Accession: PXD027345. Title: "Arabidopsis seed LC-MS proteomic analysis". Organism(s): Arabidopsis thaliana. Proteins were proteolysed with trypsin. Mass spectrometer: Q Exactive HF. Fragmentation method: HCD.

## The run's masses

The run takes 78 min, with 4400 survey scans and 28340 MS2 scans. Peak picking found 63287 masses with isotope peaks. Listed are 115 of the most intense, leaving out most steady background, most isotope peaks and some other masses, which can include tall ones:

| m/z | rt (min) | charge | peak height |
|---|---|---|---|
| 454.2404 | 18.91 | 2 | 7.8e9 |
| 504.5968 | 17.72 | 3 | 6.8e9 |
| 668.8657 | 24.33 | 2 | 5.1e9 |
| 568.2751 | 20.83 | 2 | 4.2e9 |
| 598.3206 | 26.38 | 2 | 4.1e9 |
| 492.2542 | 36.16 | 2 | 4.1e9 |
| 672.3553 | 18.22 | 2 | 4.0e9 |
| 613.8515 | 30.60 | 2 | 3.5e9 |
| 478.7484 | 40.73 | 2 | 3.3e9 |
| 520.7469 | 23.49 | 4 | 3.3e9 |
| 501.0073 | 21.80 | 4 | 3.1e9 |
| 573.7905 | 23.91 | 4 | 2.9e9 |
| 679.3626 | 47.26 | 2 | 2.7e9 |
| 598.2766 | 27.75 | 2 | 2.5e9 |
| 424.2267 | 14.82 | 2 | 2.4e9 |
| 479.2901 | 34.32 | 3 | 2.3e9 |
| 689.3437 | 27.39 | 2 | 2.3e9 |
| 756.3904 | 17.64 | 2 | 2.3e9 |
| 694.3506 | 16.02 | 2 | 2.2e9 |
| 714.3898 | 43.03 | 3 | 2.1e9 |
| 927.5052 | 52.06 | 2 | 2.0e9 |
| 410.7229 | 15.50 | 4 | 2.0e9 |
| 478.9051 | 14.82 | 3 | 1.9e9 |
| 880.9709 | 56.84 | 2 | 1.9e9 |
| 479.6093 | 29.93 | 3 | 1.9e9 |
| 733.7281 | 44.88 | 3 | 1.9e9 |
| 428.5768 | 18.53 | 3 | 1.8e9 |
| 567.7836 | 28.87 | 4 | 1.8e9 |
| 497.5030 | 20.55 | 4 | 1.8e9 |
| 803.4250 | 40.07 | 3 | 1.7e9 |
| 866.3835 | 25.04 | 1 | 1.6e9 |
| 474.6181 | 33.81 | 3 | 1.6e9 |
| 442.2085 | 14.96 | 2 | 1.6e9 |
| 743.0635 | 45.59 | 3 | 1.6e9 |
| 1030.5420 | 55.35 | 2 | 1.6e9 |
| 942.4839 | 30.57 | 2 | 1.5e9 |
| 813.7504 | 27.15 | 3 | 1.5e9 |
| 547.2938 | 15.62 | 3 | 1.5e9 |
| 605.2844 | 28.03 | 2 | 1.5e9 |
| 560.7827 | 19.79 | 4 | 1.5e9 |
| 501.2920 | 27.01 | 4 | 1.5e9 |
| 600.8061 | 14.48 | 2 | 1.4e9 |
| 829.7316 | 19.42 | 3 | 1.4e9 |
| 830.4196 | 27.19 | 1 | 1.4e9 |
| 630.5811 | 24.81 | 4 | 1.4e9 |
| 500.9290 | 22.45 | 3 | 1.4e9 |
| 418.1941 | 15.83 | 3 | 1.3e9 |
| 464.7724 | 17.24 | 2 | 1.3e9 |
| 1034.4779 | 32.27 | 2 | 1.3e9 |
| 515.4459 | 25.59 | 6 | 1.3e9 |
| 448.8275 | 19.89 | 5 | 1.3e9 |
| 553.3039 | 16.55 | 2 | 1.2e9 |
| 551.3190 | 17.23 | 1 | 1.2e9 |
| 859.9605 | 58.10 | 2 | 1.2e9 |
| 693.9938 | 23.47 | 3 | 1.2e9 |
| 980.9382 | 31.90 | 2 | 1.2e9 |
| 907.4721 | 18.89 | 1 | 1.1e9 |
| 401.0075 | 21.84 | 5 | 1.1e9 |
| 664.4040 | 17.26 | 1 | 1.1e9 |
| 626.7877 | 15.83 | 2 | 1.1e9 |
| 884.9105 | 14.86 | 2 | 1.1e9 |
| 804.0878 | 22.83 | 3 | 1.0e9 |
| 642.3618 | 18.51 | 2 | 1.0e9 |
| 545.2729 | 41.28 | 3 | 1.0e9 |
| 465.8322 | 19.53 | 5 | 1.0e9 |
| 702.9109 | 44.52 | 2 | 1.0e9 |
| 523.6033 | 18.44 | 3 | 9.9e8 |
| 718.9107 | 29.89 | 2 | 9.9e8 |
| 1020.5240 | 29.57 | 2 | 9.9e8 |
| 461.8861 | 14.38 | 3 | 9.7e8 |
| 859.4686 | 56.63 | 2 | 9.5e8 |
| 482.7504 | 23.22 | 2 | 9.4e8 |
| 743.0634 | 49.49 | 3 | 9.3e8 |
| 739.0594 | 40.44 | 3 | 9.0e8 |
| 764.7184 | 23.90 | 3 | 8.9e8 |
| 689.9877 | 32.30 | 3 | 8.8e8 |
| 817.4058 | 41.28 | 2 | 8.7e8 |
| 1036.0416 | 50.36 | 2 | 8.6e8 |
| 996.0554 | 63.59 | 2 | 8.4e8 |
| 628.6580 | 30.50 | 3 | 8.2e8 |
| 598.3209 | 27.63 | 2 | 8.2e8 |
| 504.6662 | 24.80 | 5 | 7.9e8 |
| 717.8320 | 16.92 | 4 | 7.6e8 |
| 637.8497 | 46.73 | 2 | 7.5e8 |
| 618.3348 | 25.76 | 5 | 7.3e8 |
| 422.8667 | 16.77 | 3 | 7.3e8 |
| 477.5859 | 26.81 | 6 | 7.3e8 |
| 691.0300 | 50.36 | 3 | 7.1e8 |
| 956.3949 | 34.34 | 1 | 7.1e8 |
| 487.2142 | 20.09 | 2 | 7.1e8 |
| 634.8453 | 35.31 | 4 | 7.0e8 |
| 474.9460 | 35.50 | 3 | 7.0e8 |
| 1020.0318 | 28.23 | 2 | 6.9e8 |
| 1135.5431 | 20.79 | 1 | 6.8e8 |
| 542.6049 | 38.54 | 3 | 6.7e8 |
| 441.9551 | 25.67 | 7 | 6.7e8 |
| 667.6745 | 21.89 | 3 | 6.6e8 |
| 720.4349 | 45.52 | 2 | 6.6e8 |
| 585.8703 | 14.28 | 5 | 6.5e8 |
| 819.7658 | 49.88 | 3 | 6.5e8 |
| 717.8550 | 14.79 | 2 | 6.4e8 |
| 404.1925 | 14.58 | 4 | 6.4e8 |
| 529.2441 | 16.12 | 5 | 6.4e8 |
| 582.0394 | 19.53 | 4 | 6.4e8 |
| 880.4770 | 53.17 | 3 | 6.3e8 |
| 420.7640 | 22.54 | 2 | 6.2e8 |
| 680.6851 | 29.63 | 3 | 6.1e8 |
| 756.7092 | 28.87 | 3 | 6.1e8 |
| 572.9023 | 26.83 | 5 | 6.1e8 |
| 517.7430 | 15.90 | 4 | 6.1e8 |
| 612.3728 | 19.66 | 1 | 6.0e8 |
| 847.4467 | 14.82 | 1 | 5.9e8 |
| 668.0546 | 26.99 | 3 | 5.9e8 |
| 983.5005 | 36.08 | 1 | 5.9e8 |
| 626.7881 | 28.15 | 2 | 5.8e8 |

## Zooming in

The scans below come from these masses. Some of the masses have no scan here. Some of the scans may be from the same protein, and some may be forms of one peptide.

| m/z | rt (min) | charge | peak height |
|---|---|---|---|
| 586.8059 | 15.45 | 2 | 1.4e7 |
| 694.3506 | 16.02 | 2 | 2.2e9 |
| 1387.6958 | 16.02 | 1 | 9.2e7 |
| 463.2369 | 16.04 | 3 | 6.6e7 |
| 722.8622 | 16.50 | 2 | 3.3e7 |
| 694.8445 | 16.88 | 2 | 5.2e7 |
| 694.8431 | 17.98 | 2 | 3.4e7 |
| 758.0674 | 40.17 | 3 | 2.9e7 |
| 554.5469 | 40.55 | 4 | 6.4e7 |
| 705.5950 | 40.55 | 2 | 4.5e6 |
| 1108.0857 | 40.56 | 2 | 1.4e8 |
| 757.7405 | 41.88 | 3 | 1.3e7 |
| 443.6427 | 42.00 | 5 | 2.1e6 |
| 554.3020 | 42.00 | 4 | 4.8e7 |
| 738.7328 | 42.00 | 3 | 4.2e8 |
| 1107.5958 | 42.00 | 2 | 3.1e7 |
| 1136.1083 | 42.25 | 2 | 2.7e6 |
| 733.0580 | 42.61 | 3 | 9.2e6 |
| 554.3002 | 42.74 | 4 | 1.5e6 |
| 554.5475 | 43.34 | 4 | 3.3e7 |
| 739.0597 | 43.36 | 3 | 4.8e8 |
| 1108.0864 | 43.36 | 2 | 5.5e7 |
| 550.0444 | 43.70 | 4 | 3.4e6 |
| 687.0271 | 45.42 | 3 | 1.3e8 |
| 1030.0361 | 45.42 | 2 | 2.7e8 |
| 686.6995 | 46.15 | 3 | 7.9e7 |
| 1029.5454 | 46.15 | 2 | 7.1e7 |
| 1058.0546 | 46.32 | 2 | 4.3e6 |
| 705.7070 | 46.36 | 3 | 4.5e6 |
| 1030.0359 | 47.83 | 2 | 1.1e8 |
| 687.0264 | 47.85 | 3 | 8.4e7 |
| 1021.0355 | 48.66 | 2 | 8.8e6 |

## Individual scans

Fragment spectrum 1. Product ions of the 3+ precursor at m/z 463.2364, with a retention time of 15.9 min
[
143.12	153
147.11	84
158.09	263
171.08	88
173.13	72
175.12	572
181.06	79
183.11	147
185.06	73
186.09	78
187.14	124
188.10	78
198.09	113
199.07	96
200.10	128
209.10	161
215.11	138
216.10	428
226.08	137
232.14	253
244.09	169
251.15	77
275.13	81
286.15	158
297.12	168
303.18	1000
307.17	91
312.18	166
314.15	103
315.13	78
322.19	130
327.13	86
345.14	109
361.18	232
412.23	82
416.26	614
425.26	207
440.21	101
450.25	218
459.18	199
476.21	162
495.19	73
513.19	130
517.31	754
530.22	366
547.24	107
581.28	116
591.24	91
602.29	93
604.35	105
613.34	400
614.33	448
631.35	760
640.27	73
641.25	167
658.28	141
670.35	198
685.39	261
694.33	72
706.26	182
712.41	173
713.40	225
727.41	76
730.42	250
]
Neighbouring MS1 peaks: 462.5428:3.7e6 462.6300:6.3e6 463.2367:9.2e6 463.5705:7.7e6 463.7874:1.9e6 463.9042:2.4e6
Identified fragments:
  175.12 y1
  232.14 y2
  303.18 y3
  416.26 y4
  517.31 y5
  631.35 y6
  730.42 y7
  216.10 b2
  345.14 b3
  459.18 b4
  530.22 b5
  658.28 b6
  158.09 y1-NH3
  215.11 y2-NH3
  286.15 y3-NH3
  613.34 y6-H2O
  614.33 y6-NH3
  307.17 y6-H2O++
  712.41 y7-H2O
  713.40 y7-NH3
  198.09 b2-H2O
  199.07 b2-NH3
  327.13 b3-H2O
  513.19 b5-NH3
  640.27 b6-H2O
  641.25 b6-NH3
  188.10 a2
  186.09 int NA
  200.10 int AQ
  226.08 int NE-H2O
  244.09 int NE
  297.12 int ENA-H2O
  314.15 int NAQ
  315.13 int ENA
Best hit: TNENAQVNTLAGR
Conf.: confident, 99%

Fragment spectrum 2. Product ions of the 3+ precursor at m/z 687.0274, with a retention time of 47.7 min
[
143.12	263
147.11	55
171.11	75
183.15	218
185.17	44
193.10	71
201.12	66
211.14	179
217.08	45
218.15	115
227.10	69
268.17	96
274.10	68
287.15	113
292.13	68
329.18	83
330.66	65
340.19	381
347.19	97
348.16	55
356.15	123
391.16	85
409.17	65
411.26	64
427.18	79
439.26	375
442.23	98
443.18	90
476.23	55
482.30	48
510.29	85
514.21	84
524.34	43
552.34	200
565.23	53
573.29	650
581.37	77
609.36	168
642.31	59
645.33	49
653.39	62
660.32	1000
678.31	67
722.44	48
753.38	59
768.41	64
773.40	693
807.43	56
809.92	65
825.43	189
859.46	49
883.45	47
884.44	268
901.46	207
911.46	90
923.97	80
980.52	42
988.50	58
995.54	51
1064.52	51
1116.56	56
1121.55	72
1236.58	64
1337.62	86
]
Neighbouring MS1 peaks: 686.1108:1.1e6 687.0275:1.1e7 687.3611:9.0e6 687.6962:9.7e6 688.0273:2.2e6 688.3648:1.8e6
Identified fragments:
  147.11 y1
  218.15 y2
  347.19 y3
  476.23 y4
  573.29 y5
  287.15 y5++
  660.32 y6
  330.66 y6++
  773.40 y7
  901.46 y8
  1064.52 y9
  1121.55 y10
  1236.58 y11
  1337.62 y12
  171.11 b2
  268.17 b3
  510.29 b5
  609.36 b6
  722.44 b7
  995.54 b10
  201.12 y2-NH3
  329.18 y3-H2O
  642.31 y6-H2O
  883.45 y8-H2O
  884.44 y8-NH3
  442.23 y8-H2O++
  143.12 a2
  482.30 a5
  581.37 a6
  183.15 int LP-CO
  211.14 int LP
  217.08 int TN[+0.9840]
  227.10 int PE
  274.10 int TN[+0.9840]G
  292.13 int YQ
  340.19 int PLE
  356.15 int PEE
  427.18 int PEEA
  439.26 int PLEV
  443.18 int SPEE
  552.34 int PLEVI
  653.39 int PLEVIT
Best hit: GLPLEVITN[+0.9840]GYQISPEEAK
Conf.: confident, 98%

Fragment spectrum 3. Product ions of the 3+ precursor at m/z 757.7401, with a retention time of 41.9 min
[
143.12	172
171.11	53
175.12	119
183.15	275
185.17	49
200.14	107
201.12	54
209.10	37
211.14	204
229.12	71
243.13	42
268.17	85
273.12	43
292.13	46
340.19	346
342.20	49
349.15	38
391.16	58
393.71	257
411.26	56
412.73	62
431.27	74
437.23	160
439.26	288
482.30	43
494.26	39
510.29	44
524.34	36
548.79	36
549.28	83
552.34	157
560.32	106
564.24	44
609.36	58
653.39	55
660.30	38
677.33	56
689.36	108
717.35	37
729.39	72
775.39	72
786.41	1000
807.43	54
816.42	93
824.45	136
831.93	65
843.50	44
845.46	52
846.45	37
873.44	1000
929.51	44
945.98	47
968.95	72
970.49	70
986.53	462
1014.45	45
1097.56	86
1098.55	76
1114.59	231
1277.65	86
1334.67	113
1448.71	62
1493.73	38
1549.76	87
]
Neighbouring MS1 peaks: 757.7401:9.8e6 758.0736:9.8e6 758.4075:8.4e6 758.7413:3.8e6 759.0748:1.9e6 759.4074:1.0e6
Compared with scan 2, this peptide measures about 212.14 Da heavier. Recurring here: scan 2's b2, b3, b5 and b6. Moved by the same mass: that scan's y11 to 1448.71 (y12 here), y12 to 1549.76 (y13 here).
Identified fragments:
  175.12 y1
  431.27 y3
  560.32 y4
  689.36 y5
  786.41 y6
  393.71 y6++
  873.44 y7
  437.23 y7++
  986.53 y8
  1114.59 y9
  1277.65 y10
  1334.67 y11
  1448.71 y12
  1549.76 y13
  775.39 y13++
  831.93 y14++
  945.98 y16++
  171.11 b2
  268.17 b3
  510.29 b5
  609.36 b6
  1097.56 y9-NH3
  548.79 y9-H2O++
  549.28 y9-NH3++
  143.12 a2
  482.30 a5
  183.15 int LP-CO
  201.12 int IS
  211.14 int LP
  229.12 int EV
  243.13 int LE
  273.12 int TNG
  292.13 int YQ
  340.19 int PLE
  342.20 int LEV
  349.15 int GYQ
  439.26 int PLEV
  552.34 int PLEVI
  653.39 int PLEVIT
Best hit: GLPLEVITNGYQISPEEAK[+57.0215]R
Conf.: likely, 70%
Alternatives: other [unlikely, 30%]

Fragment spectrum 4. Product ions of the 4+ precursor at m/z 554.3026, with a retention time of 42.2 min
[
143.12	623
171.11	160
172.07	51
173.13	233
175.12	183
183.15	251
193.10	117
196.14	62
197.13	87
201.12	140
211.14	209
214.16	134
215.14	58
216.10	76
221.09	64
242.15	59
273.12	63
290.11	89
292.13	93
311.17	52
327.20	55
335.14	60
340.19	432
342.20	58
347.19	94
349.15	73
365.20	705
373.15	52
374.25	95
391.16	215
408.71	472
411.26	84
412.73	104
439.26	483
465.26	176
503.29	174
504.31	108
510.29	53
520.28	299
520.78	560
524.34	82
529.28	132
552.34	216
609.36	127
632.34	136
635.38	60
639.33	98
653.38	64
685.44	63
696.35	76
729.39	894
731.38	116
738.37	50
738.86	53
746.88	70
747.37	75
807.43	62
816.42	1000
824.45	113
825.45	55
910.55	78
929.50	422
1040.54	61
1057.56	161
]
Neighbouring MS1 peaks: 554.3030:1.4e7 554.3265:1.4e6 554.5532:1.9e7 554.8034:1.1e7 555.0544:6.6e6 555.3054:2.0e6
Compared with scan 2, the neutral mass is about 155.12 Da heavier. Recurring here: scan 2's b2, b5 and b6.
Identified fragments:
  175.12 y1
  374.25 y3
  503.29 y4
  632.34 y5
  729.39 y6
  365.20 y6++
  816.42 y7
  408.71 y7++
  929.50 y8
  465.26 y8++
  1057.56 y9
  529.28 y9++
  639.33 y11++
  696.35 y12++
  746.88 y13++
  171.11 b2
  510.29 b5
  609.36 b6
  1040.54 y9-NH3
  520.28 y9-H2O++
  520.78 y9-NH3++
  738.37 y13-NH3++
  143.12 a2
  172.07 int NG
  173.13 int IS-CO
  183.15 int LP-CO
  193.10 int GY-CO
  197.13 int IT-H2O
  201.12 int IS
  211.14 int LP
  214.16 int QI-CO
  215.14 int IT
  216.10 int TN
  221.09 int GY
  242.15 int QI
  273.12 int TNG
  292.13 int YQ
  335.14 int NGY
  340.19 int PLE
  342.20 int LEV
  349.15 int GYQ
  439.26 int PLEV
  552.34 int PLEVI
  653.38 int PLEVIT
Best hit: GLPLEVITNGYQISPEEAKR
Conf.: confident, 99%

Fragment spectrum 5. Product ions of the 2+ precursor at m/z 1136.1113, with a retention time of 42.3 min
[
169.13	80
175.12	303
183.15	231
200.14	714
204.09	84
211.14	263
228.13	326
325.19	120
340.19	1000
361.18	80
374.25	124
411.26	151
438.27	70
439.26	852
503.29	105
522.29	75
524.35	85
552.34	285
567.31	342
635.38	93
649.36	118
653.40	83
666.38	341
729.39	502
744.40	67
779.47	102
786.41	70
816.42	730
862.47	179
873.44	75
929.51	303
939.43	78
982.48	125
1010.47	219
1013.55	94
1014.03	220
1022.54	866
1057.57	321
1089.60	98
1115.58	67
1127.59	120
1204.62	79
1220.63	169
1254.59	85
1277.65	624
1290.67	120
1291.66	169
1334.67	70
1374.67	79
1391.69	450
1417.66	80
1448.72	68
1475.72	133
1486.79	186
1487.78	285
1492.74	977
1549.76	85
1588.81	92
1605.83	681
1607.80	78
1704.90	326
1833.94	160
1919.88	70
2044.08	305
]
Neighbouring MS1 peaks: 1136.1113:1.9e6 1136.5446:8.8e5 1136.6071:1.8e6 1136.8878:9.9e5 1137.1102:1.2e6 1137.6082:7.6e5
Compared with scan 4, the neutral mass is about 57.03 Da heavier. Shared peaks include that scan's y1, y3, y4, y6, y7, y8 and y9. Moved by the same mass: that scan's b2 to 228.13, b5 to 567.31, b6 to 666.38.
Identified fragments:
  175.12 y1
  374.25 y3
  503.29 y4
  729.39 y6
  816.42 y7
  929.51 y8
  1057.57 y9
  1220.63 y10
  1277.65 y11
  1391.69 y12
  1492.74 y13
  1605.83 y14
  1704.90 y15
  1833.94 y16
  2044.08 y18
  1022.54 y18++
  228.13 b2
  325.19 b3
  438.27 b4
  567.31 b5
  666.38 b6
  779.47 b7
  1374.67 y12-NH3
  1475.72 y13-NH3
  1588.81 y14-NH3
  1014.03 y18-NH3++
  200.14 a2
  1127.59 parent-NH3++
  183.15 int LP-CO
  211.14 int LP
  340.19 int PLE
  439.26 int PLEV
  552.34 int PLEVI
Best hit: [+57.0215]-GLPLEVITNGYQISPEEAKR
Conf.: possible, 60%
Alternatives: other [possible, 40%]

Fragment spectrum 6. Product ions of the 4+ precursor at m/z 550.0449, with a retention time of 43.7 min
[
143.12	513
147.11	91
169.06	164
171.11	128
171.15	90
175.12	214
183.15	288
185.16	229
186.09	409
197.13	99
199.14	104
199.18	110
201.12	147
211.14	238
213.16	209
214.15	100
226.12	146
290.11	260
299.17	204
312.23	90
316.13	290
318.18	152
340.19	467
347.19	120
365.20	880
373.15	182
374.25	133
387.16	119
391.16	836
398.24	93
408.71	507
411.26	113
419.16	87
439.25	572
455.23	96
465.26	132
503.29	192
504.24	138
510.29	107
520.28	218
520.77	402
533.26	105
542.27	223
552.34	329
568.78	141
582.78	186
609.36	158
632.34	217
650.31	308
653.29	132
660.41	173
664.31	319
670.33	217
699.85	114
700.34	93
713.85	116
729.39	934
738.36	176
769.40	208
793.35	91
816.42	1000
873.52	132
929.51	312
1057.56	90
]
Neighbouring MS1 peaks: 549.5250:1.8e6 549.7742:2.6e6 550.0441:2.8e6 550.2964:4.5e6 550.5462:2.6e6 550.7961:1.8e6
Relative to scan 4, this peptide measures about 17.03 Da lighter. Recurring here: that scan's y5, y6, y6++, y7, y7++, y8, y8++ and y9. Shifted by that mass, divided by the ion's charge: that scan's y13++ to 738.36.
Identified fragments:
  175.12 y1
  374.25 y3
  503.29 y4
  632.34 y5
  729.39 y6
  365.20 y6++
  816.42 y7
  408.71 y7++
  929.51 y8
  465.26 y8++
  1057.56 y9
  738.36 y13++
  171.11 b2
  510.29 b5
  609.36 b6
  520.28 y9-H2O++
  520.77 y9-NH3++
  143.12 a2
  183.15 int LP-CO
  185.16 int VI-CO
  201.12 int IS
  211.14 int LP
  213.16 int VI
  340.19 int PLE
  419.16 int TN[-17.0265]GY
  439.25 int PLEV
  552.34 int PLEVI
Best hit: GLPLEVITN[-17.0265]GYQISPEEAKR
Conf.: possible, 50%
Alternatives: GLPLEVITNGYQ[-17.0265]ISPEEAKR [unlikely, 20%]; other [unlikely, 30%]

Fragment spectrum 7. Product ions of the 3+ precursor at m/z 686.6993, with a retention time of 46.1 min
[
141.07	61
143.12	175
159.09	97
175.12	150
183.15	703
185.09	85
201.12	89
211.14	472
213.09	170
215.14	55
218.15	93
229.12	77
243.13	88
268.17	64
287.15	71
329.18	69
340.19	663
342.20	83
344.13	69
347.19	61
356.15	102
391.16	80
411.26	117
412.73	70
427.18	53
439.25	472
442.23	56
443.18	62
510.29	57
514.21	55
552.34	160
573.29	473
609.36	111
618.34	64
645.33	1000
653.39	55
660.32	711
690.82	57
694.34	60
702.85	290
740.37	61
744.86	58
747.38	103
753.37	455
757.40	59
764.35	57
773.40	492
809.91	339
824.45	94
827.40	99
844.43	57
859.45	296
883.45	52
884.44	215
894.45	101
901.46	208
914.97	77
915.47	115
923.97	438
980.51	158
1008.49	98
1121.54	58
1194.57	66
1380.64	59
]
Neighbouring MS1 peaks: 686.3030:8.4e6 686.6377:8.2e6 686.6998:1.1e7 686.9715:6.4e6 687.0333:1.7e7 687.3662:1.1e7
Compared with scan 2, this peptide measures about 0.98 Da lighter. The peaks in common include that scan's y2, y3, y5, y5++, y6, y7, y8 and y10.
Identified fragments:
  218.15 y2
  347.19 y3
  573.29 y5
  287.15 y5++
  660.32 y6
  773.40 y7
  901.46 y8
  1121.54 y10
  268.17 b3
  510.29 b5
  609.36 b6
  201.12 y2-NH3
  329.18 y3-H2O
  883.45 y8-H2O
  884.44 y8-NH3
  442.23 y8-H2O++
  143.12 a2
  340.19 int PLE
  342.20 int LEV
  356.15 int PEE
  427.18 int PEEA
  439.25 int PLEV
  443.18 int SPEE
  552.34 int PLEVI
  653.39 int PLEVIT
Best hit: GLPLEVITNGYQISPEEAK
Conf.: confident, 99%
Likely interfering peptide: ADPDMFGEWNFEEWKR, charge 3, m/z 686.30; its peaks: y1 175.12, y4 618.34, y5 747.38, y6 894.45, y7 1008.49, y8 1194.57, y10 1380.64

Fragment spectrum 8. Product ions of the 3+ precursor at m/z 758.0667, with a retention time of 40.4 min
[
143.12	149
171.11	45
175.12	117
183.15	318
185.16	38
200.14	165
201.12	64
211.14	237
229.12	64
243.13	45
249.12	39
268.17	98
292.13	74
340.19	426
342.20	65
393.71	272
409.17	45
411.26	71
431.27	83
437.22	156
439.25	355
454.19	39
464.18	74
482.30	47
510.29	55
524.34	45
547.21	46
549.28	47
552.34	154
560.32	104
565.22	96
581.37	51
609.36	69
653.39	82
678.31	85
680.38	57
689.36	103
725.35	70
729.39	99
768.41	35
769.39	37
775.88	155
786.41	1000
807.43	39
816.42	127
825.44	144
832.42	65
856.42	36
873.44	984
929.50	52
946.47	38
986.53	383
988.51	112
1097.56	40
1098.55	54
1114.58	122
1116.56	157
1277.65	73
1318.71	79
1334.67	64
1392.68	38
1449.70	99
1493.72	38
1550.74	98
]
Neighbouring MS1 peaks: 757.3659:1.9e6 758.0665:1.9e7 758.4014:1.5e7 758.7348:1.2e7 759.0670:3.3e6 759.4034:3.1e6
Identified fragments: no assignments
Best hit: no confident match

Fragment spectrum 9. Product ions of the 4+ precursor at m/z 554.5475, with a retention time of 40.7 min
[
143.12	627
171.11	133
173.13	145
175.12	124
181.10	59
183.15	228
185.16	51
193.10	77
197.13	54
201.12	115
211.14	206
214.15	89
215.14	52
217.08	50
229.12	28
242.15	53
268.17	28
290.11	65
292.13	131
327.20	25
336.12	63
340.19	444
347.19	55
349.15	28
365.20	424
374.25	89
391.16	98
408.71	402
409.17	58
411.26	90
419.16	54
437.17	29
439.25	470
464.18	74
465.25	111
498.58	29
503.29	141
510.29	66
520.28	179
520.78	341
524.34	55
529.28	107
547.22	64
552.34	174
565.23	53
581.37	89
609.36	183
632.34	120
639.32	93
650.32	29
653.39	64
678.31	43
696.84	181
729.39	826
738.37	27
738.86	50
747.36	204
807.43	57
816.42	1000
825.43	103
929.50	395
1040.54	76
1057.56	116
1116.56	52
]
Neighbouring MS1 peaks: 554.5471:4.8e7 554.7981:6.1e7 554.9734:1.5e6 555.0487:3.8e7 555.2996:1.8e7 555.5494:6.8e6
Against scan 4, the neutral mass is about 0.98 Da heavier. Recurring here: scan 4's y6++, y7, y7++, y8, y8++, y9, y9++ and y11++. Moved by the same mass, divided by the ion's charge: scan 4's y12++ to 696.84, y13++ to 747.36.
Identified fragments:
  175.12 y1
  374.25 y3
  503.29 y4
  632.34 y5
  729.39 y6
  365.20 y6++
  816.42 y7
  408.71 y7++
  929.50 y8
  465.25 y8++
  1057.56 y9
  529.28 y9++
  639.32 y11++
  696.84 y12++
  747.36 y13++
  498.58 y13+++
  171.11 b2
  268.17 b3
  510.29 b5
  609.36 b6
  1040.54 y9-NH3
  520.28 y9-H2O++
  520.78 y9-NH3++
  738.37 y13-H2O++
  738.86 y13-NH3++
  143.12 a2
  581.37 a6
  173.13 int IS-CO
  183.15 int LP-CO
  197.13 int IT-H2O
  201.12 int IS
  211.14 int LP
  214.15 int QI-CO
  215.14 int IT
  217.08 int TN[+0.9840]
  229.12 int EV
  242.15 int QI
  292.13 int YQ
  336.12 int N[+0.9840]GY
  340.19 int PLE
  349.15 int GYQ
  437.17 int TN[+0.9840]GY
  439.25 int PLEV
  464.18 int N[+0.9840]GYQ
  552.34 int PLEVI
  653.39 int PLEVIT
Best hit: GLPLEVITN[+0.9840]GYQISPEEAKR
Conf.: confident, 98%

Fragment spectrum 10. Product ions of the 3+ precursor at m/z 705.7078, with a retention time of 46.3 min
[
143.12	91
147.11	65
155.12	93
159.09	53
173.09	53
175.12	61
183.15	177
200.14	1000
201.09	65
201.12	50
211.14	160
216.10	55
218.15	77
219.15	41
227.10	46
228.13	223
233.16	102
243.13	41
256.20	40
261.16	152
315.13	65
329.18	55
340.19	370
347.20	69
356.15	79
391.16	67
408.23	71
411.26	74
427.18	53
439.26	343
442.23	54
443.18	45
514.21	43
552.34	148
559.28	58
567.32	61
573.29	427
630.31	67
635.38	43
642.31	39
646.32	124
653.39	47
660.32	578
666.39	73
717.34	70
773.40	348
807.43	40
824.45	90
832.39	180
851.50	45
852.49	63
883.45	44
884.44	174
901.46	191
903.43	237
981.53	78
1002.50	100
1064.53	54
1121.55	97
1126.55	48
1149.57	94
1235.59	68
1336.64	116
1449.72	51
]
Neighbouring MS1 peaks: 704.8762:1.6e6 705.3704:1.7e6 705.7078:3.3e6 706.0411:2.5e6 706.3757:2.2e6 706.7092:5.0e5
Compared with scan 7, the neutral mass is about 57.03 Da heavier. Recurring here: that scan's y2, y3, y5, y6, y7, y8 and y10. Shifted by that mass: that scan's b5 to 567.32, b6 to 666.39.
Identified fragments:
  147.11 y1
  218.15 y2
  347.20 y3
  573.29 y5
  660.32 y6
  773.40 y7
  901.46 y8
  1064.53 y9
  1121.55 y10
  1235.59 y11
  1336.64 y12
  1449.72 y13
  228.13 b2
  567.32 b5
  666.39 b6
  201.12 y2-NH3
  329.18 y3-H2O
  642.31 y6-H2O
  883.45 y8-H2O
  884.44 y8-NH3
  442.23 y8-H2O++
  200.14 a2
  173.09 int EA-CO
  183.15 int LP-CO
  201.09 int EA
  211.14 int LP
  216.10 int TN
  227.10 int PE
  243.13 int LE
  340.19 int PLE
  356.15 int PEE
  427.18 int PEEA
  439.26 int PLEV
  443.18 int SPEE
  552.34 int PLEVI
  653.39 int PLEVIT
Best hit: [+57.0215]-GLPLEVITNGYQISPEEAK
Conf.: likely, 70%
Alternatives: other [unlikely, 30%]

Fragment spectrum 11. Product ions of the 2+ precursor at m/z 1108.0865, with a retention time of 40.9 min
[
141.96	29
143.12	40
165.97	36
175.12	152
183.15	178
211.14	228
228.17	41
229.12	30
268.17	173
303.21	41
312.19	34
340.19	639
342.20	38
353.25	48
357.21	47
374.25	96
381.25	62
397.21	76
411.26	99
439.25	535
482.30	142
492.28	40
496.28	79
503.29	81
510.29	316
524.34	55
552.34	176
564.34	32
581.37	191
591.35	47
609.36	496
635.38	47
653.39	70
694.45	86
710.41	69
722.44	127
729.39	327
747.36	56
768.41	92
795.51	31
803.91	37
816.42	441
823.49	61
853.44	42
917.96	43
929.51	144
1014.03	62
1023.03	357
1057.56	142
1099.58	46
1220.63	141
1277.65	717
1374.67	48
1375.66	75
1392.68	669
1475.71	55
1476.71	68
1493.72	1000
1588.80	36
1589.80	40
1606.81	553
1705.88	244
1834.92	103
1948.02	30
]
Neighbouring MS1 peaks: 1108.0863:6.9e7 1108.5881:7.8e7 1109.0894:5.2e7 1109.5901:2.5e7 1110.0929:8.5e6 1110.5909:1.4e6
The same neutral mass as scan 9, in a different charge state and at about the same time. Recurring here: scan 9's y1, y3, y4, y6, y7, y8, y9 and y13++.
Identified fragments:
  175.12 y1
  303.21 y2
  374.25 y3
  503.29 y4
  729.39 y6
  816.42 y7
  929.51 y8
  1057.56 y9
  1220.63 y10
  1277.65 y11
  1392.68 y12
  1493.72 y13
  747.36 y13++
  1606.81 y14
  803.91 y14++
  1705.88 y15
  853.44 y15++
  1834.92 y16
  917.96 y16++
  1948.02 y17
  1023.03 y18++
  268.17 b3
  381.25 b4
  510.29 b5
  609.36 b6
  722.44 b7
  823.49 b8
  1374.67 y12-H2O
  1375.66 y12-NH3
  1475.71 y13-H2O
  1476.71 y13-NH3
  1588.80 y14-H2O
  1014.03 y18-H2O++
  492.28 b5-H2O
  591.35 b6-H2O
  143.12 a2
  353.25 a4
  482.30 a5
  581.37 a6
  694.45 a7
  1099.58 parent-NH3++
  183.15 int LP-CO
  211.14 int LP
  229.12 int EV
  340.19 int PLE
  342.20 int LEV
  439.25 int PLEV
  552.34 int PLEVI
  653.39 int PLEVIT
  1589.80 y14-H2O isotope
Best hit: GLPLEVITN[+0.9840]GYQISPEEAKR
Conf.: confident, 99%

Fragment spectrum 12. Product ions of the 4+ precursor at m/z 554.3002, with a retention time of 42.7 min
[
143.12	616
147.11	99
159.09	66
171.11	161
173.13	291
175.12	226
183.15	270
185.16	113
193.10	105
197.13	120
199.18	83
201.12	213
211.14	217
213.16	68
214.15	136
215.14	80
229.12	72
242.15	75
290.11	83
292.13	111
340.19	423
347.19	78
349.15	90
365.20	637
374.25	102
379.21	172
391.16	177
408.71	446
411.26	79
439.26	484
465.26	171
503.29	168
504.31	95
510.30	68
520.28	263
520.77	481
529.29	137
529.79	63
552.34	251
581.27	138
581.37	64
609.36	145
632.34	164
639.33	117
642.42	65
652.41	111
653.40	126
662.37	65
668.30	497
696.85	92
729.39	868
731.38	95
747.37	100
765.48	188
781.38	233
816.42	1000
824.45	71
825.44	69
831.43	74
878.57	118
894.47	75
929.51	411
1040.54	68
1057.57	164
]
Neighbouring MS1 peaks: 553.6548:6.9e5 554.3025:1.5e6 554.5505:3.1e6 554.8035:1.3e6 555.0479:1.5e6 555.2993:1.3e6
The same precursor as scan 4. Shared peaks include that scan's y6, y6++, y7, y7++, y8, y8++, y9 and y11++.
Identified fragments:
  175.12 y1
  374.25 y3
  503.29 y4
  632.34 y5
  729.39 y6
  365.20 y6++
  816.42 y7
  408.71 y7++
  929.51 y8
  465.26 y8++
  1057.57 y9
  639.33 y11++
  171.11 b2
  510.30 b5
  609.36 b6
  1040.54 y9-NH3
  520.28 y9-H2O++
  520.77 y9-NH3++
  143.12 a2
  581.37 a6
  173.13 int IS-CO
  183.15 int LP-CO
  185.16 int VI-CO
  197.13 int IT-H2O
  201.12 int IS
  211.14 int LP
  213.16 int VI
  214.15 int QI-CO
  215.14 int IT
  229.12 int EV
  242.15 int QI
  292.13 int YQ
  340.19 int PLE
  349.15 int GYQ
  439.26 int PLEV
  552.34 int PLEVI
Best hit: GLPLEVITNGYQISPEEAKR
Conf.: confident, 99%

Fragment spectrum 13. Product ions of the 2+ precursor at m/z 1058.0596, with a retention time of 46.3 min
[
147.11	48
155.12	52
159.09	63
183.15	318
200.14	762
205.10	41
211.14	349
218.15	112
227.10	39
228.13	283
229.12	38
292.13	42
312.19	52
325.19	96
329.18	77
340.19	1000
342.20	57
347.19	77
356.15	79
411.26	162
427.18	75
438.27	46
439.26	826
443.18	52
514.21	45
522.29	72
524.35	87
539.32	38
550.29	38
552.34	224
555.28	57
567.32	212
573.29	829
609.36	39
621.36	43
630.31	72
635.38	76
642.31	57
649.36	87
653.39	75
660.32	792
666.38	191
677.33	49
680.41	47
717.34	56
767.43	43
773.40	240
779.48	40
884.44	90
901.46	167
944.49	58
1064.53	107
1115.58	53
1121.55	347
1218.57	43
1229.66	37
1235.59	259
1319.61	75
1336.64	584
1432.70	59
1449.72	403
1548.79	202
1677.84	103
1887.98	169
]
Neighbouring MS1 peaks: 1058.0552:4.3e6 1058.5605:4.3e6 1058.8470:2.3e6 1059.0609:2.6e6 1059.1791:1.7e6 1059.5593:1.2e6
Relative to scan 7, the neutral mass is about 57.03 Da heavier. The peaks in common include scan 7's y2, y3, y5, y6, y7, y8 and y10. Shifted by that mass: that scan's b3 to 325.19, b5 to 567.32, b6 to 666.38.
Identified fragments:
  147.11 y1
  218.15 y2
  347.19 y3
  573.29 y5
  660.32 y6
  773.40 y7
  901.46 y8
  1064.53 y9
  1121.55 y10
  1235.59 y11
  1336.64 y12
  1449.72 y13
  1548.79 y14
  1677.84 y15
  1887.98 y17
  944.49 y17++
  228.13 b2
  325.19 b3
  438.27 b4
  567.32 b5
  666.38 b6
  329.18 y3-H2O
  555.28 y5-H2O
  642.31 y6-H2O
  884.44 y8-NH3
  1218.57 y11-NH3
  1319.61 y12-NH3
  1432.70 y13-NH3
  200.14 a2
  539.32 a5
  183.15 int LP-CO
  211.14 int LP
  227.10 int PE
  229.12 int EV
  292.13 int YQ
  340.19 int PLE
  342.20 int LEV
  356.15 int PEE
  427.18 int PEEA
  439.26 int PLEV
  443.18 int SPEE
  552.34 int PLEVI
  653.39 int PLEVIT
Best hit: [+57.0215]-GLPLEVITNGYQISPEEAK
Conf.: possible, 50%
Alternatives: other [possible, 50%]

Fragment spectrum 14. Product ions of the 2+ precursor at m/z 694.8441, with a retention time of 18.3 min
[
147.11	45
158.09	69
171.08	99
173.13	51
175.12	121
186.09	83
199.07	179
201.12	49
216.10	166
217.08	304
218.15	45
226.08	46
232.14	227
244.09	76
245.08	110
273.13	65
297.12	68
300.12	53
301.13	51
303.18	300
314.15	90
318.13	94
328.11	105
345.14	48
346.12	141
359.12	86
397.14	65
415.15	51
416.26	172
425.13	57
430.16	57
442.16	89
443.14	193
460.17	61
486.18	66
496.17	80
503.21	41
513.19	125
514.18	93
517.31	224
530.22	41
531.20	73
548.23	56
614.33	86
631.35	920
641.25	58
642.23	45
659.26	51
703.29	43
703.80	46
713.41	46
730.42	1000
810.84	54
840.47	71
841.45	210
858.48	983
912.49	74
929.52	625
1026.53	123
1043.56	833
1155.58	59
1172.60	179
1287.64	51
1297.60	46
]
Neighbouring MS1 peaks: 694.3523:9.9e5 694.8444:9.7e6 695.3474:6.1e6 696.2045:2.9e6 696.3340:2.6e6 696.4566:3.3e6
Relative to scan 1, the neutral mass is about 0.99 Da heavier. Recurring here: scan 1's y1, y2, y3, y4, y5, y6 and y7. Shifted by that mass: that scan's b2 to 217.08, b3 to 346.12, b4 to 460.17, b5 to 531.20, b6 to 659.26.
Identified fragments:
  175.12 y1
  232.14 y2
  303.18 y3
  416.26 y4
  517.31 y5
  631.35 y6
  730.42 y7
  858.48 y8
  929.52 y9
  1043.56 y10
  1172.60 y11
  1287.64 y12
  217.08 b2
  346.12 b3
  460.17 b4
  531.20 b5
  659.26 b6
  158.09 y1-NH3
  614.33 y6-NH3
  840.47 y8-H2O
  841.45 y8-NH3
  912.49 y9-NH3
  1026.53 y10-NH3
  1155.58 y11-NH3
  199.07 b2-H2O
  328.11 b3-H2O
  442.16 b4-H2O
  443.14 b4-NH3
  513.19 b5-H2O
  514.18 b5-NH3
  641.25 b6-H2O
  318.13 a3
  503.21 a5
  186.09 int NA
  216.10 int NT
  226.08 int EN-H2O
  244.09 int EN
  245.08 int N[+0.9840]E
  314.15 int NAQ
  359.12 int N[+0.9840]EN
  430.16 int N[+0.9840]ENA
Best hit: TN[+0.9840]ENAQVNTLAGR
Conf.: confident, 98%

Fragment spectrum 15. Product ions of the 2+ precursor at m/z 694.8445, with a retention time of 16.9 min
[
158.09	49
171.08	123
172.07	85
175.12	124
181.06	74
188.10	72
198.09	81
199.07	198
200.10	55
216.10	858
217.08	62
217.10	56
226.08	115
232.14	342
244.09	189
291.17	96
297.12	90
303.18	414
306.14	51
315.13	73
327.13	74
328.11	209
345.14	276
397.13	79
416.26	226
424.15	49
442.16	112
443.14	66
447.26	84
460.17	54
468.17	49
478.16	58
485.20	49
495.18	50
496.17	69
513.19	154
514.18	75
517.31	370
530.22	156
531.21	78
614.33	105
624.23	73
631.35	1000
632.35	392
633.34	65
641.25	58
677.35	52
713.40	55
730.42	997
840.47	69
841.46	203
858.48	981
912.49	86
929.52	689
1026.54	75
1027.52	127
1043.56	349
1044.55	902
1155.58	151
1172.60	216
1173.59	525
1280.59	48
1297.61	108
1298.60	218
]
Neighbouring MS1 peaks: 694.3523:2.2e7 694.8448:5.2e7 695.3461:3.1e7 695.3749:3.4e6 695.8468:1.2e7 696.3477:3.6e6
The same precursor as scan 14. A modification may sit on another residue here, which would move the fragments between the two sites. The peaks in common include that scan's y2, y3, y4, y5, y6, y7, y8 and y9.
Identified fragments:
  175.12 y1
  232.14 y2
  303.18 y3
  416.26 y4
  517.31 y5
  631.35 y6
  730.42 y7
  858.48 y8
  929.52 y9
  1044.55 y10
  1173.59 y11
  216.10 b2
  345.14 b3
  460.17 b4
  531.21 b5
  158.09 y1-NH3
  614.33 y6-NH3
  840.47 y8-H2O
  841.46 y8-NH3
  912.49 y9-NH3
  1026.54 y10-H2O
  1027.52 y10-NH3
  1155.58 y11-H2O
  198.09 b2-H2O
  199.07 b2-NH3
  327.13 b3-H2O
  328.11 b3-NH3
  442.16 b4-H2O
  443.14 b4-NH3
  513.19 b5-H2O
  514.18 b5-NH3
  641.25 b6-H2O
  188.10 a2
  200.10 int AQ
  226.08 int NE-H2O
  244.09 int NE
  315.13 int N[+0.9840]AQ
Best hit: TNEN[+0.9840]AQVNTLAGR
Conf.: confident, 99%

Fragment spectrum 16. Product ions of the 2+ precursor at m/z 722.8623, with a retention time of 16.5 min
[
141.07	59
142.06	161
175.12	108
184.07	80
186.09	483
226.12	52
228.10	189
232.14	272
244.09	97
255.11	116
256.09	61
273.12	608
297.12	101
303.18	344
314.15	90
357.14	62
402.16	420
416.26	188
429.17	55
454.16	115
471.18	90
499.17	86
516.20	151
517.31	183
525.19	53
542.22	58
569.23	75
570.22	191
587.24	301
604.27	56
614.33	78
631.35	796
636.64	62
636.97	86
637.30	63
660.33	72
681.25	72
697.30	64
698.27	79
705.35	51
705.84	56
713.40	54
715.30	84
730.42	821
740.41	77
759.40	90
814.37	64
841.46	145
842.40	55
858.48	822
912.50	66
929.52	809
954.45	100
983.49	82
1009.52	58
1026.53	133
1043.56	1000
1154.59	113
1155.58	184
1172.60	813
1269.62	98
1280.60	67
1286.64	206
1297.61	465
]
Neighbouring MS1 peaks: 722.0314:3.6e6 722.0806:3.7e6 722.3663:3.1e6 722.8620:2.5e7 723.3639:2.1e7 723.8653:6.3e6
Identified fragments:
  175.12 y1
  232.14 y2
  303.18 y3
  416.26 y4
  517.31 y5
  631.35 y6
  730.42 y7
  858.48 y8
  929.52 y9
  1043.56 y10
  1172.60 y11
  1286.64 y12
  273.12 b2
  402.16 b3
  516.20 b4
  587.24 b5
  715.30 b6
  814.37 b7
  614.33 y6-NH3
  713.40 y7-NH3
  841.46 y8-NH3
  1026.53 y10-NH3
  1154.59 y11-H2O
  1155.58 y11-NH3
  1269.62 y12-NH3
  255.11 b2-H2O
  256.09 b2-NH3
  499.17 b4-NH3
  569.23 b5-H2O
  570.22 b5-NH3
  697.30 b6-H2O
  698.27 b6-NH3
  186.09 int NA
  244.09 int NE
  314.15 int NAQ
  429.17 int NENA
Best hit: [+57.0215]-TNENAQVNTLAGR
Conf.: unlikely, 35%
Alternatives: other [likely, 65%]

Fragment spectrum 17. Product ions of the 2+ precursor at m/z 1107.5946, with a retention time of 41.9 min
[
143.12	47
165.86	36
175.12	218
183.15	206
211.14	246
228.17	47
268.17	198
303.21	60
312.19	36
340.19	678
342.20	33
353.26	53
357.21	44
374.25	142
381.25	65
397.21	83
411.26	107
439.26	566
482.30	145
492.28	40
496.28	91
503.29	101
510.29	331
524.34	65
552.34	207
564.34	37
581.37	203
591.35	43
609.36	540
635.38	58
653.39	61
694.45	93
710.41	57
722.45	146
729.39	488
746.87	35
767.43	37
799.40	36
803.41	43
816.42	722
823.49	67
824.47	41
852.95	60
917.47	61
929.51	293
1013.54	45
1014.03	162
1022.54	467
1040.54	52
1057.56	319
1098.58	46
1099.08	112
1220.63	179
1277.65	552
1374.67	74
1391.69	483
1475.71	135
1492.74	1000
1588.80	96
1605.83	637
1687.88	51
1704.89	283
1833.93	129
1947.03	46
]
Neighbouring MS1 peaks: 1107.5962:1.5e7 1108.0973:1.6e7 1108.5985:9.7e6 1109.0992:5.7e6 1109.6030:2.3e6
The same neutral mass as scan 12, at another charge. The peaks in common include scan 12's b6, y1, y3, y4, y6, y7, y8 and y9.
Identified fragments:
  175.12 y1
  303.21 y2
  374.25 y3
  503.29 y4
  729.39 y6
  816.42 y7
  929.51 y8
  1057.56 y9
  1220.63 y10
  1277.65 y11
  1391.69 y12
  1492.74 y13
  746.87 y13++
  1605.83 y14
  803.41 y14++
  1704.89 y15
  852.95 y15++
  1833.93 y16
  917.47 y16++
  1947.03 y17
  1022.54 y18++
  268.17 b3
  381.25 b4
  510.29 b5
  609.36 b6
  722.45 b7
  823.49 b8
  799.40 y7-NH3
  1040.54 y9-NH3
  1374.67 y12-NH3
  1475.71 y13-NH3
  1588.80 y14-NH3
  1687.88 y15-NH3
  1013.54 y18-H2O++
  1014.03 y18-NH3++
  492.28 b5-H2O
  591.35 b6-H2O
  143.12 a2
  353.26 a4
  482.30 a5
  581.37 a6
  694.45 a7
  1098.58 parent-H2O++
  1099.08 parent-NH3++
  183.15 int LP-CO
  211.14 int LP
  340.19 int PLE
  342.20 int LEV
  439.26 int PLEV
  552.34 int PLEVI
  653.39 int PLEVIT
Best hit: GLPLEVITNGYQISPEEAKR
Conf.: confident, 99%

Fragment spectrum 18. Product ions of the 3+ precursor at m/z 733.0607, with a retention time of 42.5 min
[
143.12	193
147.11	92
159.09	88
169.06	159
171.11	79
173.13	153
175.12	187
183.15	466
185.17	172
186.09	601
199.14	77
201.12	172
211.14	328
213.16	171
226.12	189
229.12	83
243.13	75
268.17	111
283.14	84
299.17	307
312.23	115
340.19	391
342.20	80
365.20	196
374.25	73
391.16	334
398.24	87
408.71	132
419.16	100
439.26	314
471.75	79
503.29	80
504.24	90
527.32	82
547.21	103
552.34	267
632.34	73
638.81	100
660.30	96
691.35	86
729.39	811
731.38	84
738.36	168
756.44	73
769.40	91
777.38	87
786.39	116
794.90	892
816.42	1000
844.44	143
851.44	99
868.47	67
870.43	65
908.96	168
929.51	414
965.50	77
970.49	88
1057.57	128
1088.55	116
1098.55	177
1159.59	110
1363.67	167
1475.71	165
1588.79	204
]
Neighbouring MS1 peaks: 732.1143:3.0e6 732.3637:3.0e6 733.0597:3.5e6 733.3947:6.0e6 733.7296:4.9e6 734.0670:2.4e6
Relative to scan 12, the neutral mass is about 17.01 Da lighter. The peaks in common include scan 12's y4, y5, y6, y6++, y7, y7++, y8 and y9.
Identified fragments:
  175.12 y1
  374.25 y3
  503.29 y4
  632.34 y5
  729.39 y6
  365.20 y6++
  816.42 y7
  408.71 y7++
  929.51 y8
  1057.57 y9
  1475.71 y13
  738.36 y13++
  1588.79 y14
  794.90 y14++
  844.44 y15++
  908.96 y16++
  965.50 y17++
  171.11 b2
  268.17 b3
  786.39 y14-NH3++
  143.12 a2
  173.13 int IS-CO
  183.15 int LP-CO
  185.17 int VI-CO
  201.12 int IS
  211.14 int LP
  213.16 int VI
  229.12 int EV
  243.13 int LE
  340.19 int PLE
  342.20 int LEV
  419.16 int TN[-17.0265]GY
  439.26 int PLEV
  552.34 int PLEVI
Best hit: GLPLEVITN[-17.0265]GYQISPEEAKR
Conf.: likely, 70%
Alternatives: other [unlikely, 30%]

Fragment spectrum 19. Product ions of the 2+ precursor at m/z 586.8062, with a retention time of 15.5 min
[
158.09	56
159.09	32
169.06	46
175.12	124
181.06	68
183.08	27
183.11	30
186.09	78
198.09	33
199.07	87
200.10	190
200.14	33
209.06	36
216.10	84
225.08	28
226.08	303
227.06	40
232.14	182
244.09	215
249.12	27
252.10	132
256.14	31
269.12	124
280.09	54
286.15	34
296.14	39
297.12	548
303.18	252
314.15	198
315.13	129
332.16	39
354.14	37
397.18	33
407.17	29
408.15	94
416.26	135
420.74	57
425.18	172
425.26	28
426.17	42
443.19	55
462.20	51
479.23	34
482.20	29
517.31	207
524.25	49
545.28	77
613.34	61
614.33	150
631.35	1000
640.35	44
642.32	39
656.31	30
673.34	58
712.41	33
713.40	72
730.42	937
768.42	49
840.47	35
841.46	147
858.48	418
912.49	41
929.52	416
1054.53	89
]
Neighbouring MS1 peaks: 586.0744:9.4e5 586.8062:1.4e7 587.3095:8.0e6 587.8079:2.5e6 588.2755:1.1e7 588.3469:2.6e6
Compared with scan 1, this peptide measures about 215.09 Da lighter. Recurring here: that scan's y1, y2, y3, y4, y5, y6 and y7. Moved by the same mass: scan 1's b4 to 244.09 (b2 here), b5 to 315.13 (b3 here), b6 to 443.19 (b4 here).
Identified fragments:
  175.12 y1
  232.14 y2
  303.18 y3
  416.26 y4
  517.31 y5
  631.35 y6
  730.42 y7
  858.48 y8
  929.52 y9
  244.09 b2
  315.13 b3
  443.19 b4
  158.09 y1-NH3
  286.15 y3-NH3
  613.34 y6-H2O
  614.33 y6-NH3
  712.41 y7-H2O
  713.40 y7-NH3
  840.47 y8-H2O
  841.46 y8-NH3
  420.74 y8-H2O++
  912.49 y9-NH3
  226.08 b2-H2O
  227.06 b2-NH3
  297.12 b3-H2O
  425.18 b4-H2O
  524.25 b5-H2O
  216.10 a2
  186.09 int NA
  200.10 int AQ
  314.15 int NAQ
Best hit: ENAQVNTLAGR
Conf.: confident, 99%

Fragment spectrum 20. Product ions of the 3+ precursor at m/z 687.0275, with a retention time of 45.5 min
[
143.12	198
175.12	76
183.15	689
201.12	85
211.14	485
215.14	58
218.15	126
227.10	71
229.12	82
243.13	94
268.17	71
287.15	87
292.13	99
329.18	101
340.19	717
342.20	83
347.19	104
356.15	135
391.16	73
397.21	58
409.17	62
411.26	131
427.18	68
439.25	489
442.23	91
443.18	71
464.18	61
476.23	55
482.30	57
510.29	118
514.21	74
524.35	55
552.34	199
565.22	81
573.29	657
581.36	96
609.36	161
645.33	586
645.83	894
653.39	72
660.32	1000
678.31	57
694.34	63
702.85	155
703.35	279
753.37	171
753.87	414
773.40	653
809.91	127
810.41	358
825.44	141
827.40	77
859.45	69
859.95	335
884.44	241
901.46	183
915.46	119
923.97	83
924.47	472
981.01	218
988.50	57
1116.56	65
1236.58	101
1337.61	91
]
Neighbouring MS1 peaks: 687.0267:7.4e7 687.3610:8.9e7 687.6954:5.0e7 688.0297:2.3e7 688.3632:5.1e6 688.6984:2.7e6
The same precursor as scan 2, but 2 min earlier. The peaks in common include scan 2's y4, y5, y5++, y6, y7, y8, y11 and y12.
Identified fragments:
  218.15 y2
  347.19 y3
  476.23 y4
  573.29 y5
  287.15 y5++
  660.32 y6
  773.40 y7
  901.46 y8
  1236.58 y11
  1337.61 y12
  268.17 b3
  510.29 b5
  609.36 b6
  201.12 y2-NH3
  329.18 y3-H2O
  884.44 y8-NH3
  442.23 y8-H2O++
  143.12 a2
  482.30 a5
  581.36 a6
  340.19 int PLE
  342.20 int LEV
  356.15 int PEE
  427.18 int PEEA
  439.25 int PLEV
  443.18 int SPEE
  464.18 int N[+0.9840]GYQ
  552.34 int PLEVI
  653.39 int PLEVIT
Best hit: GLPLEVITN[+0.9840]GYQISPEEAK
Conf.: probable, 95%

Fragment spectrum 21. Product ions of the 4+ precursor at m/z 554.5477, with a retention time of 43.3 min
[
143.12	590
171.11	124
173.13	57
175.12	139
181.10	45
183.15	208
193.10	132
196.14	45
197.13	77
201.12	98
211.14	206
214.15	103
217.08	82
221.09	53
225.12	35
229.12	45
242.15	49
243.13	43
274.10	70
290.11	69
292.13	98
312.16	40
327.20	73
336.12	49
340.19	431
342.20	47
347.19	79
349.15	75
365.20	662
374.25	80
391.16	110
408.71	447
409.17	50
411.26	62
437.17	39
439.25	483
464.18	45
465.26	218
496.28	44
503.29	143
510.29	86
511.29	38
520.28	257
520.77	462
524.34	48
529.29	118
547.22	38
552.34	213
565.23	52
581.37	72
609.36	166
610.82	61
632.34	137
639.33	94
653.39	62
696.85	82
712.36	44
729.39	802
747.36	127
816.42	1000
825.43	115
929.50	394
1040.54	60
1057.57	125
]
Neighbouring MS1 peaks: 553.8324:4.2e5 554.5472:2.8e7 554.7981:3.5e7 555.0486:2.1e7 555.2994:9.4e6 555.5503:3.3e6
Same precursor as scan 9, but 3 min later. Recurring here: scan 9's y7++, y8, y8++, y9, y9++, y11++, y12++ and y13++.
Identified fragments:
  175.12 y1
  374.25 y3
  503.29 y4
  632.34 y5
  729.39 y6
  365.20 y6++
  816.42 y7
  408.71 y7++
  929.50 y8
  465.26 y8++
  1057.57 y9
  529.29 y9++
  610.82 y10++
  639.33 y11++
  696.85 y12++
  747.36 y13++
  171.11 b2
  510.29 b5
  609.36 b6
  712.36 y6-NH3
  1040.54 y9-NH3
  520.28 y9-H2O++
  520.77 y9-NH3++
  143.12 a2
  581.37 a6
  173.13 int IS-CO
  183.15 int LP-CO
  193.10 int GY-CO
  201.12 int IS
  211.14 int LP
  214.15 int QI-CO
  217.08 int TN[+0.9840]
  221.09 int GY
  225.12 int LE-H2O
  229.12 int EV
  242.15 int QI
  243.13 int LE
  274.10 int TN[+0.9840]G
  292.13 int YQ
  336.12 int N[+0.9840]GY
  340.19 int PLE
  342.20 int LEV
  349.15 int GYQ
  437.17 int TN[+0.9840]GY
  439.25 int PLEV
  464.18 int N[+0.9840]GYQ
  552.34 int PLEVI
  653.39 int PLEVIT
Best hit: GLPLEVITN[+0.9840]GYQISPEEAKR
Conf.: confident, 99%

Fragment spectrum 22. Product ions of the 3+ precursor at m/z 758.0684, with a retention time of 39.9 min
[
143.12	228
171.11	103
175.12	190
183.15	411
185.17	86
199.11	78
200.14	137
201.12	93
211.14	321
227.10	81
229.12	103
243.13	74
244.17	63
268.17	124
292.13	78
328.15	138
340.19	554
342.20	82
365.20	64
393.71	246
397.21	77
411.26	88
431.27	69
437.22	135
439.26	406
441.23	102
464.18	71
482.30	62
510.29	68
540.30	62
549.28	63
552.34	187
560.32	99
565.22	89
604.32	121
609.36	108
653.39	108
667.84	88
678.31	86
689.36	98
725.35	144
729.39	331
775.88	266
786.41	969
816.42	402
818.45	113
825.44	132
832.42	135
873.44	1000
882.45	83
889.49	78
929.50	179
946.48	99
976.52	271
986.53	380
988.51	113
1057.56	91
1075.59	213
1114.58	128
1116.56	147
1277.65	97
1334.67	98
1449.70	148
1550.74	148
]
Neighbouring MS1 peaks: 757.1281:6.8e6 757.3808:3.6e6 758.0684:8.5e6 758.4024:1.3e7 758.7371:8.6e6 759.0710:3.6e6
Identified fragments: no assignments
Best hit: no reliable match

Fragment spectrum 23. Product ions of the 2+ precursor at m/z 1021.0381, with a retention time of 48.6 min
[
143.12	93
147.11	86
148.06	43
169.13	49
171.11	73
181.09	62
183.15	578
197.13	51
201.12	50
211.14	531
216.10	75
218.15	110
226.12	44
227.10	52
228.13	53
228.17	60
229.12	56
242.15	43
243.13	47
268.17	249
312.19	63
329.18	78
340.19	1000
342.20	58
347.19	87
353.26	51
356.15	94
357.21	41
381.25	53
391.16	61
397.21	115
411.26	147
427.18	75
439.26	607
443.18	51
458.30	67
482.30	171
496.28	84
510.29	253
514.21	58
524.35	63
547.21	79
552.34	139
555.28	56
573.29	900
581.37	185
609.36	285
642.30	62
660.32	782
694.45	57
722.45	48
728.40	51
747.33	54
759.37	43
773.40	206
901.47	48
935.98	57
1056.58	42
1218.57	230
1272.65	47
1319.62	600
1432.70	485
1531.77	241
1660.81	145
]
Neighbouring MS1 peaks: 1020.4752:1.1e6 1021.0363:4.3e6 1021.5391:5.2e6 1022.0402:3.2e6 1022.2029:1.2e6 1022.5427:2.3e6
Relative to scan 7, the neutral mass is about 17.01 Da lighter. Recurring here: scan 7's b5, b6, y2, y3, y5, y6, y7 and y8.
Identified fragments:
  147.11 y1
  218.15 y2
  347.19 y3
  573.29 y5
  660.32 y6
  773.40 y7
  901.47 y8
  1218.57 y11
  1319.62 y12
  1432.70 y13
  1531.77 y14
  1660.81 y15
  935.98 y17++
  171.11 b2
  268.17 b3
  381.25 b4
  510.29 b5
  609.36 b6
  722.45 b7
  201.12 y2-NH3
  329.18 y3-H2O
  555.28 y5-H2O
  143.12 a2
  353.26 a4
  482.30 a5
  581.37 a6
  694.45 a7
  183.15 int LP-CO
  211.14 int LP
  227.10 int PE
  229.12 int EV
  242.15 int QI
  243.13 int LE
  340.19 int PLE
  342.20 int LEV
  356.15 int PEE
  427.18 int PEEA
  439.26 int PLEV
  443.18 int SPEE
  552.34 int PLEVI
Best hit: GLPLEVITN[-17.0265]GYQISPEEAK
Conf.: likely, 70%
Alternatives: other [unlikely, 30%]

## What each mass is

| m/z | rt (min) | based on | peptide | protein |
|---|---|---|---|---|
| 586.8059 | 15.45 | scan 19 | ENAQVNTLAGR | CRB |
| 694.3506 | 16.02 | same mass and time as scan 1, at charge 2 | TNENAQVNTLAGR | CRB |
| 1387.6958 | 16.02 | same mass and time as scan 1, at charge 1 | TNENAQVNTLAGR | CRB |
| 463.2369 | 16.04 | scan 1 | TNENAQVNTLAGR | CRB |
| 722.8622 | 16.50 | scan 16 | [+57.0215]-TNENAQVNTLAGR (only a guess) | CRB, if the peptide is right |
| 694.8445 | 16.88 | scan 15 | TNEN[+0.9840]AQVNTLAGR | CRB |
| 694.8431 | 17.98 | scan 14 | TN[+0.9840]ENAQVNTLAGR | CRB |
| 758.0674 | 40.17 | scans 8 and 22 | no label | - |
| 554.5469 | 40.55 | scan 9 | GLPLEVITN[+0.9840]GYQISPEEAKR | CRB |
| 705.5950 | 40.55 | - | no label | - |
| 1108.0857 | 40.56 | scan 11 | GLPLEVITN[+0.9840]GYQISPEEAKR | CRB |
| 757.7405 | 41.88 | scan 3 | GLPLEVITNGYQISPEEAK[+57.0215]R (uncertain) | CRB, if the peptide is right |
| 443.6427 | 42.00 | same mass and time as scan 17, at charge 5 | GLPLEVITNGYQISPEEAKR | CRB |
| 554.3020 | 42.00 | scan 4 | GLPLEVITNGYQISPEEAKR | CRB |
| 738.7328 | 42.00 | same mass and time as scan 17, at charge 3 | GLPLEVITNGYQISPEEAKR | CRB |
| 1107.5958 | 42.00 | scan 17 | GLPLEVITNGYQISPEEAKR | CRB |
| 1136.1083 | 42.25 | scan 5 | [+57.0215]-GLPLEVITNGYQISPEEAKR (uncertain) | CRB, if the peptide is right |
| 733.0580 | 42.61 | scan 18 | GLPLEVITN[-17.0265]GYQISPEEAKR (uncertain) | CRB, if the peptide is right |
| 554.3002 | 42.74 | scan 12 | GLPLEVITNGYQISPEEAKR | CRB |
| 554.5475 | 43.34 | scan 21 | GLPLEVITN[+0.9840]GYQISPEEAKR | CRB |
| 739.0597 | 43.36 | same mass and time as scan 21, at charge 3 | GLPLEVITN[+0.9840]GYQISPEEAKR | CRB |
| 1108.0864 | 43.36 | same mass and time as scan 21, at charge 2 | GLPLEVITN[+0.9840]GYQISPEEAKR | CRB |
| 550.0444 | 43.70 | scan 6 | GLPLEVITN[-17.0265]GYQISPEEAKR (uncertain) | CRB, if the peptide is right |
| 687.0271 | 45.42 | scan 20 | GLPLEVITN[+0.9840]GYQISPEEAK | CRB |
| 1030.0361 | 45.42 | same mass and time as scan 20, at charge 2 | GLPLEVITN[+0.9840]GYQISPEEAK | CRB |
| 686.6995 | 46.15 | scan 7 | GLPLEVITNGYQISPEEAK | CRB |
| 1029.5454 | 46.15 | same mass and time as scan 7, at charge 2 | GLPLEVITNGYQISPEEAK | CRB |
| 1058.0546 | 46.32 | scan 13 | [+57.0215]-GLPLEVITNGYQISPEEAK (uncertain) | CRB, if the peptide is right |
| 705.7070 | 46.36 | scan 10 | [+57.0215]-GLPLEVITNGYQISPEEAK (uncertain) | CRB, if the peptide is right |
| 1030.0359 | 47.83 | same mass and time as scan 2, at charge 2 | GLPLEVITN[+0.9840]GYQISPEEAK | CRB |
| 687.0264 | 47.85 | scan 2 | GLPLEVITN[+0.9840]GYQISPEEAK | CRB |
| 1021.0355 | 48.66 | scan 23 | GLPLEVITN[-17.0265]GYQISPEEAK (uncertain) | CRB, if the peptide is right |

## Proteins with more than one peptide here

- Scans 1, 2, 4, 7, 9, 11, 12, 14, 15, 17, 19, 20 and 21: 4 peptides of 12S seed storage protein CRB (CRB, P15456). These scans cover residues 395-407 and 413-432 of its 455 residues. Scans 3, 5, 6, 10, 13, 16, 18 and 23 may belong here too.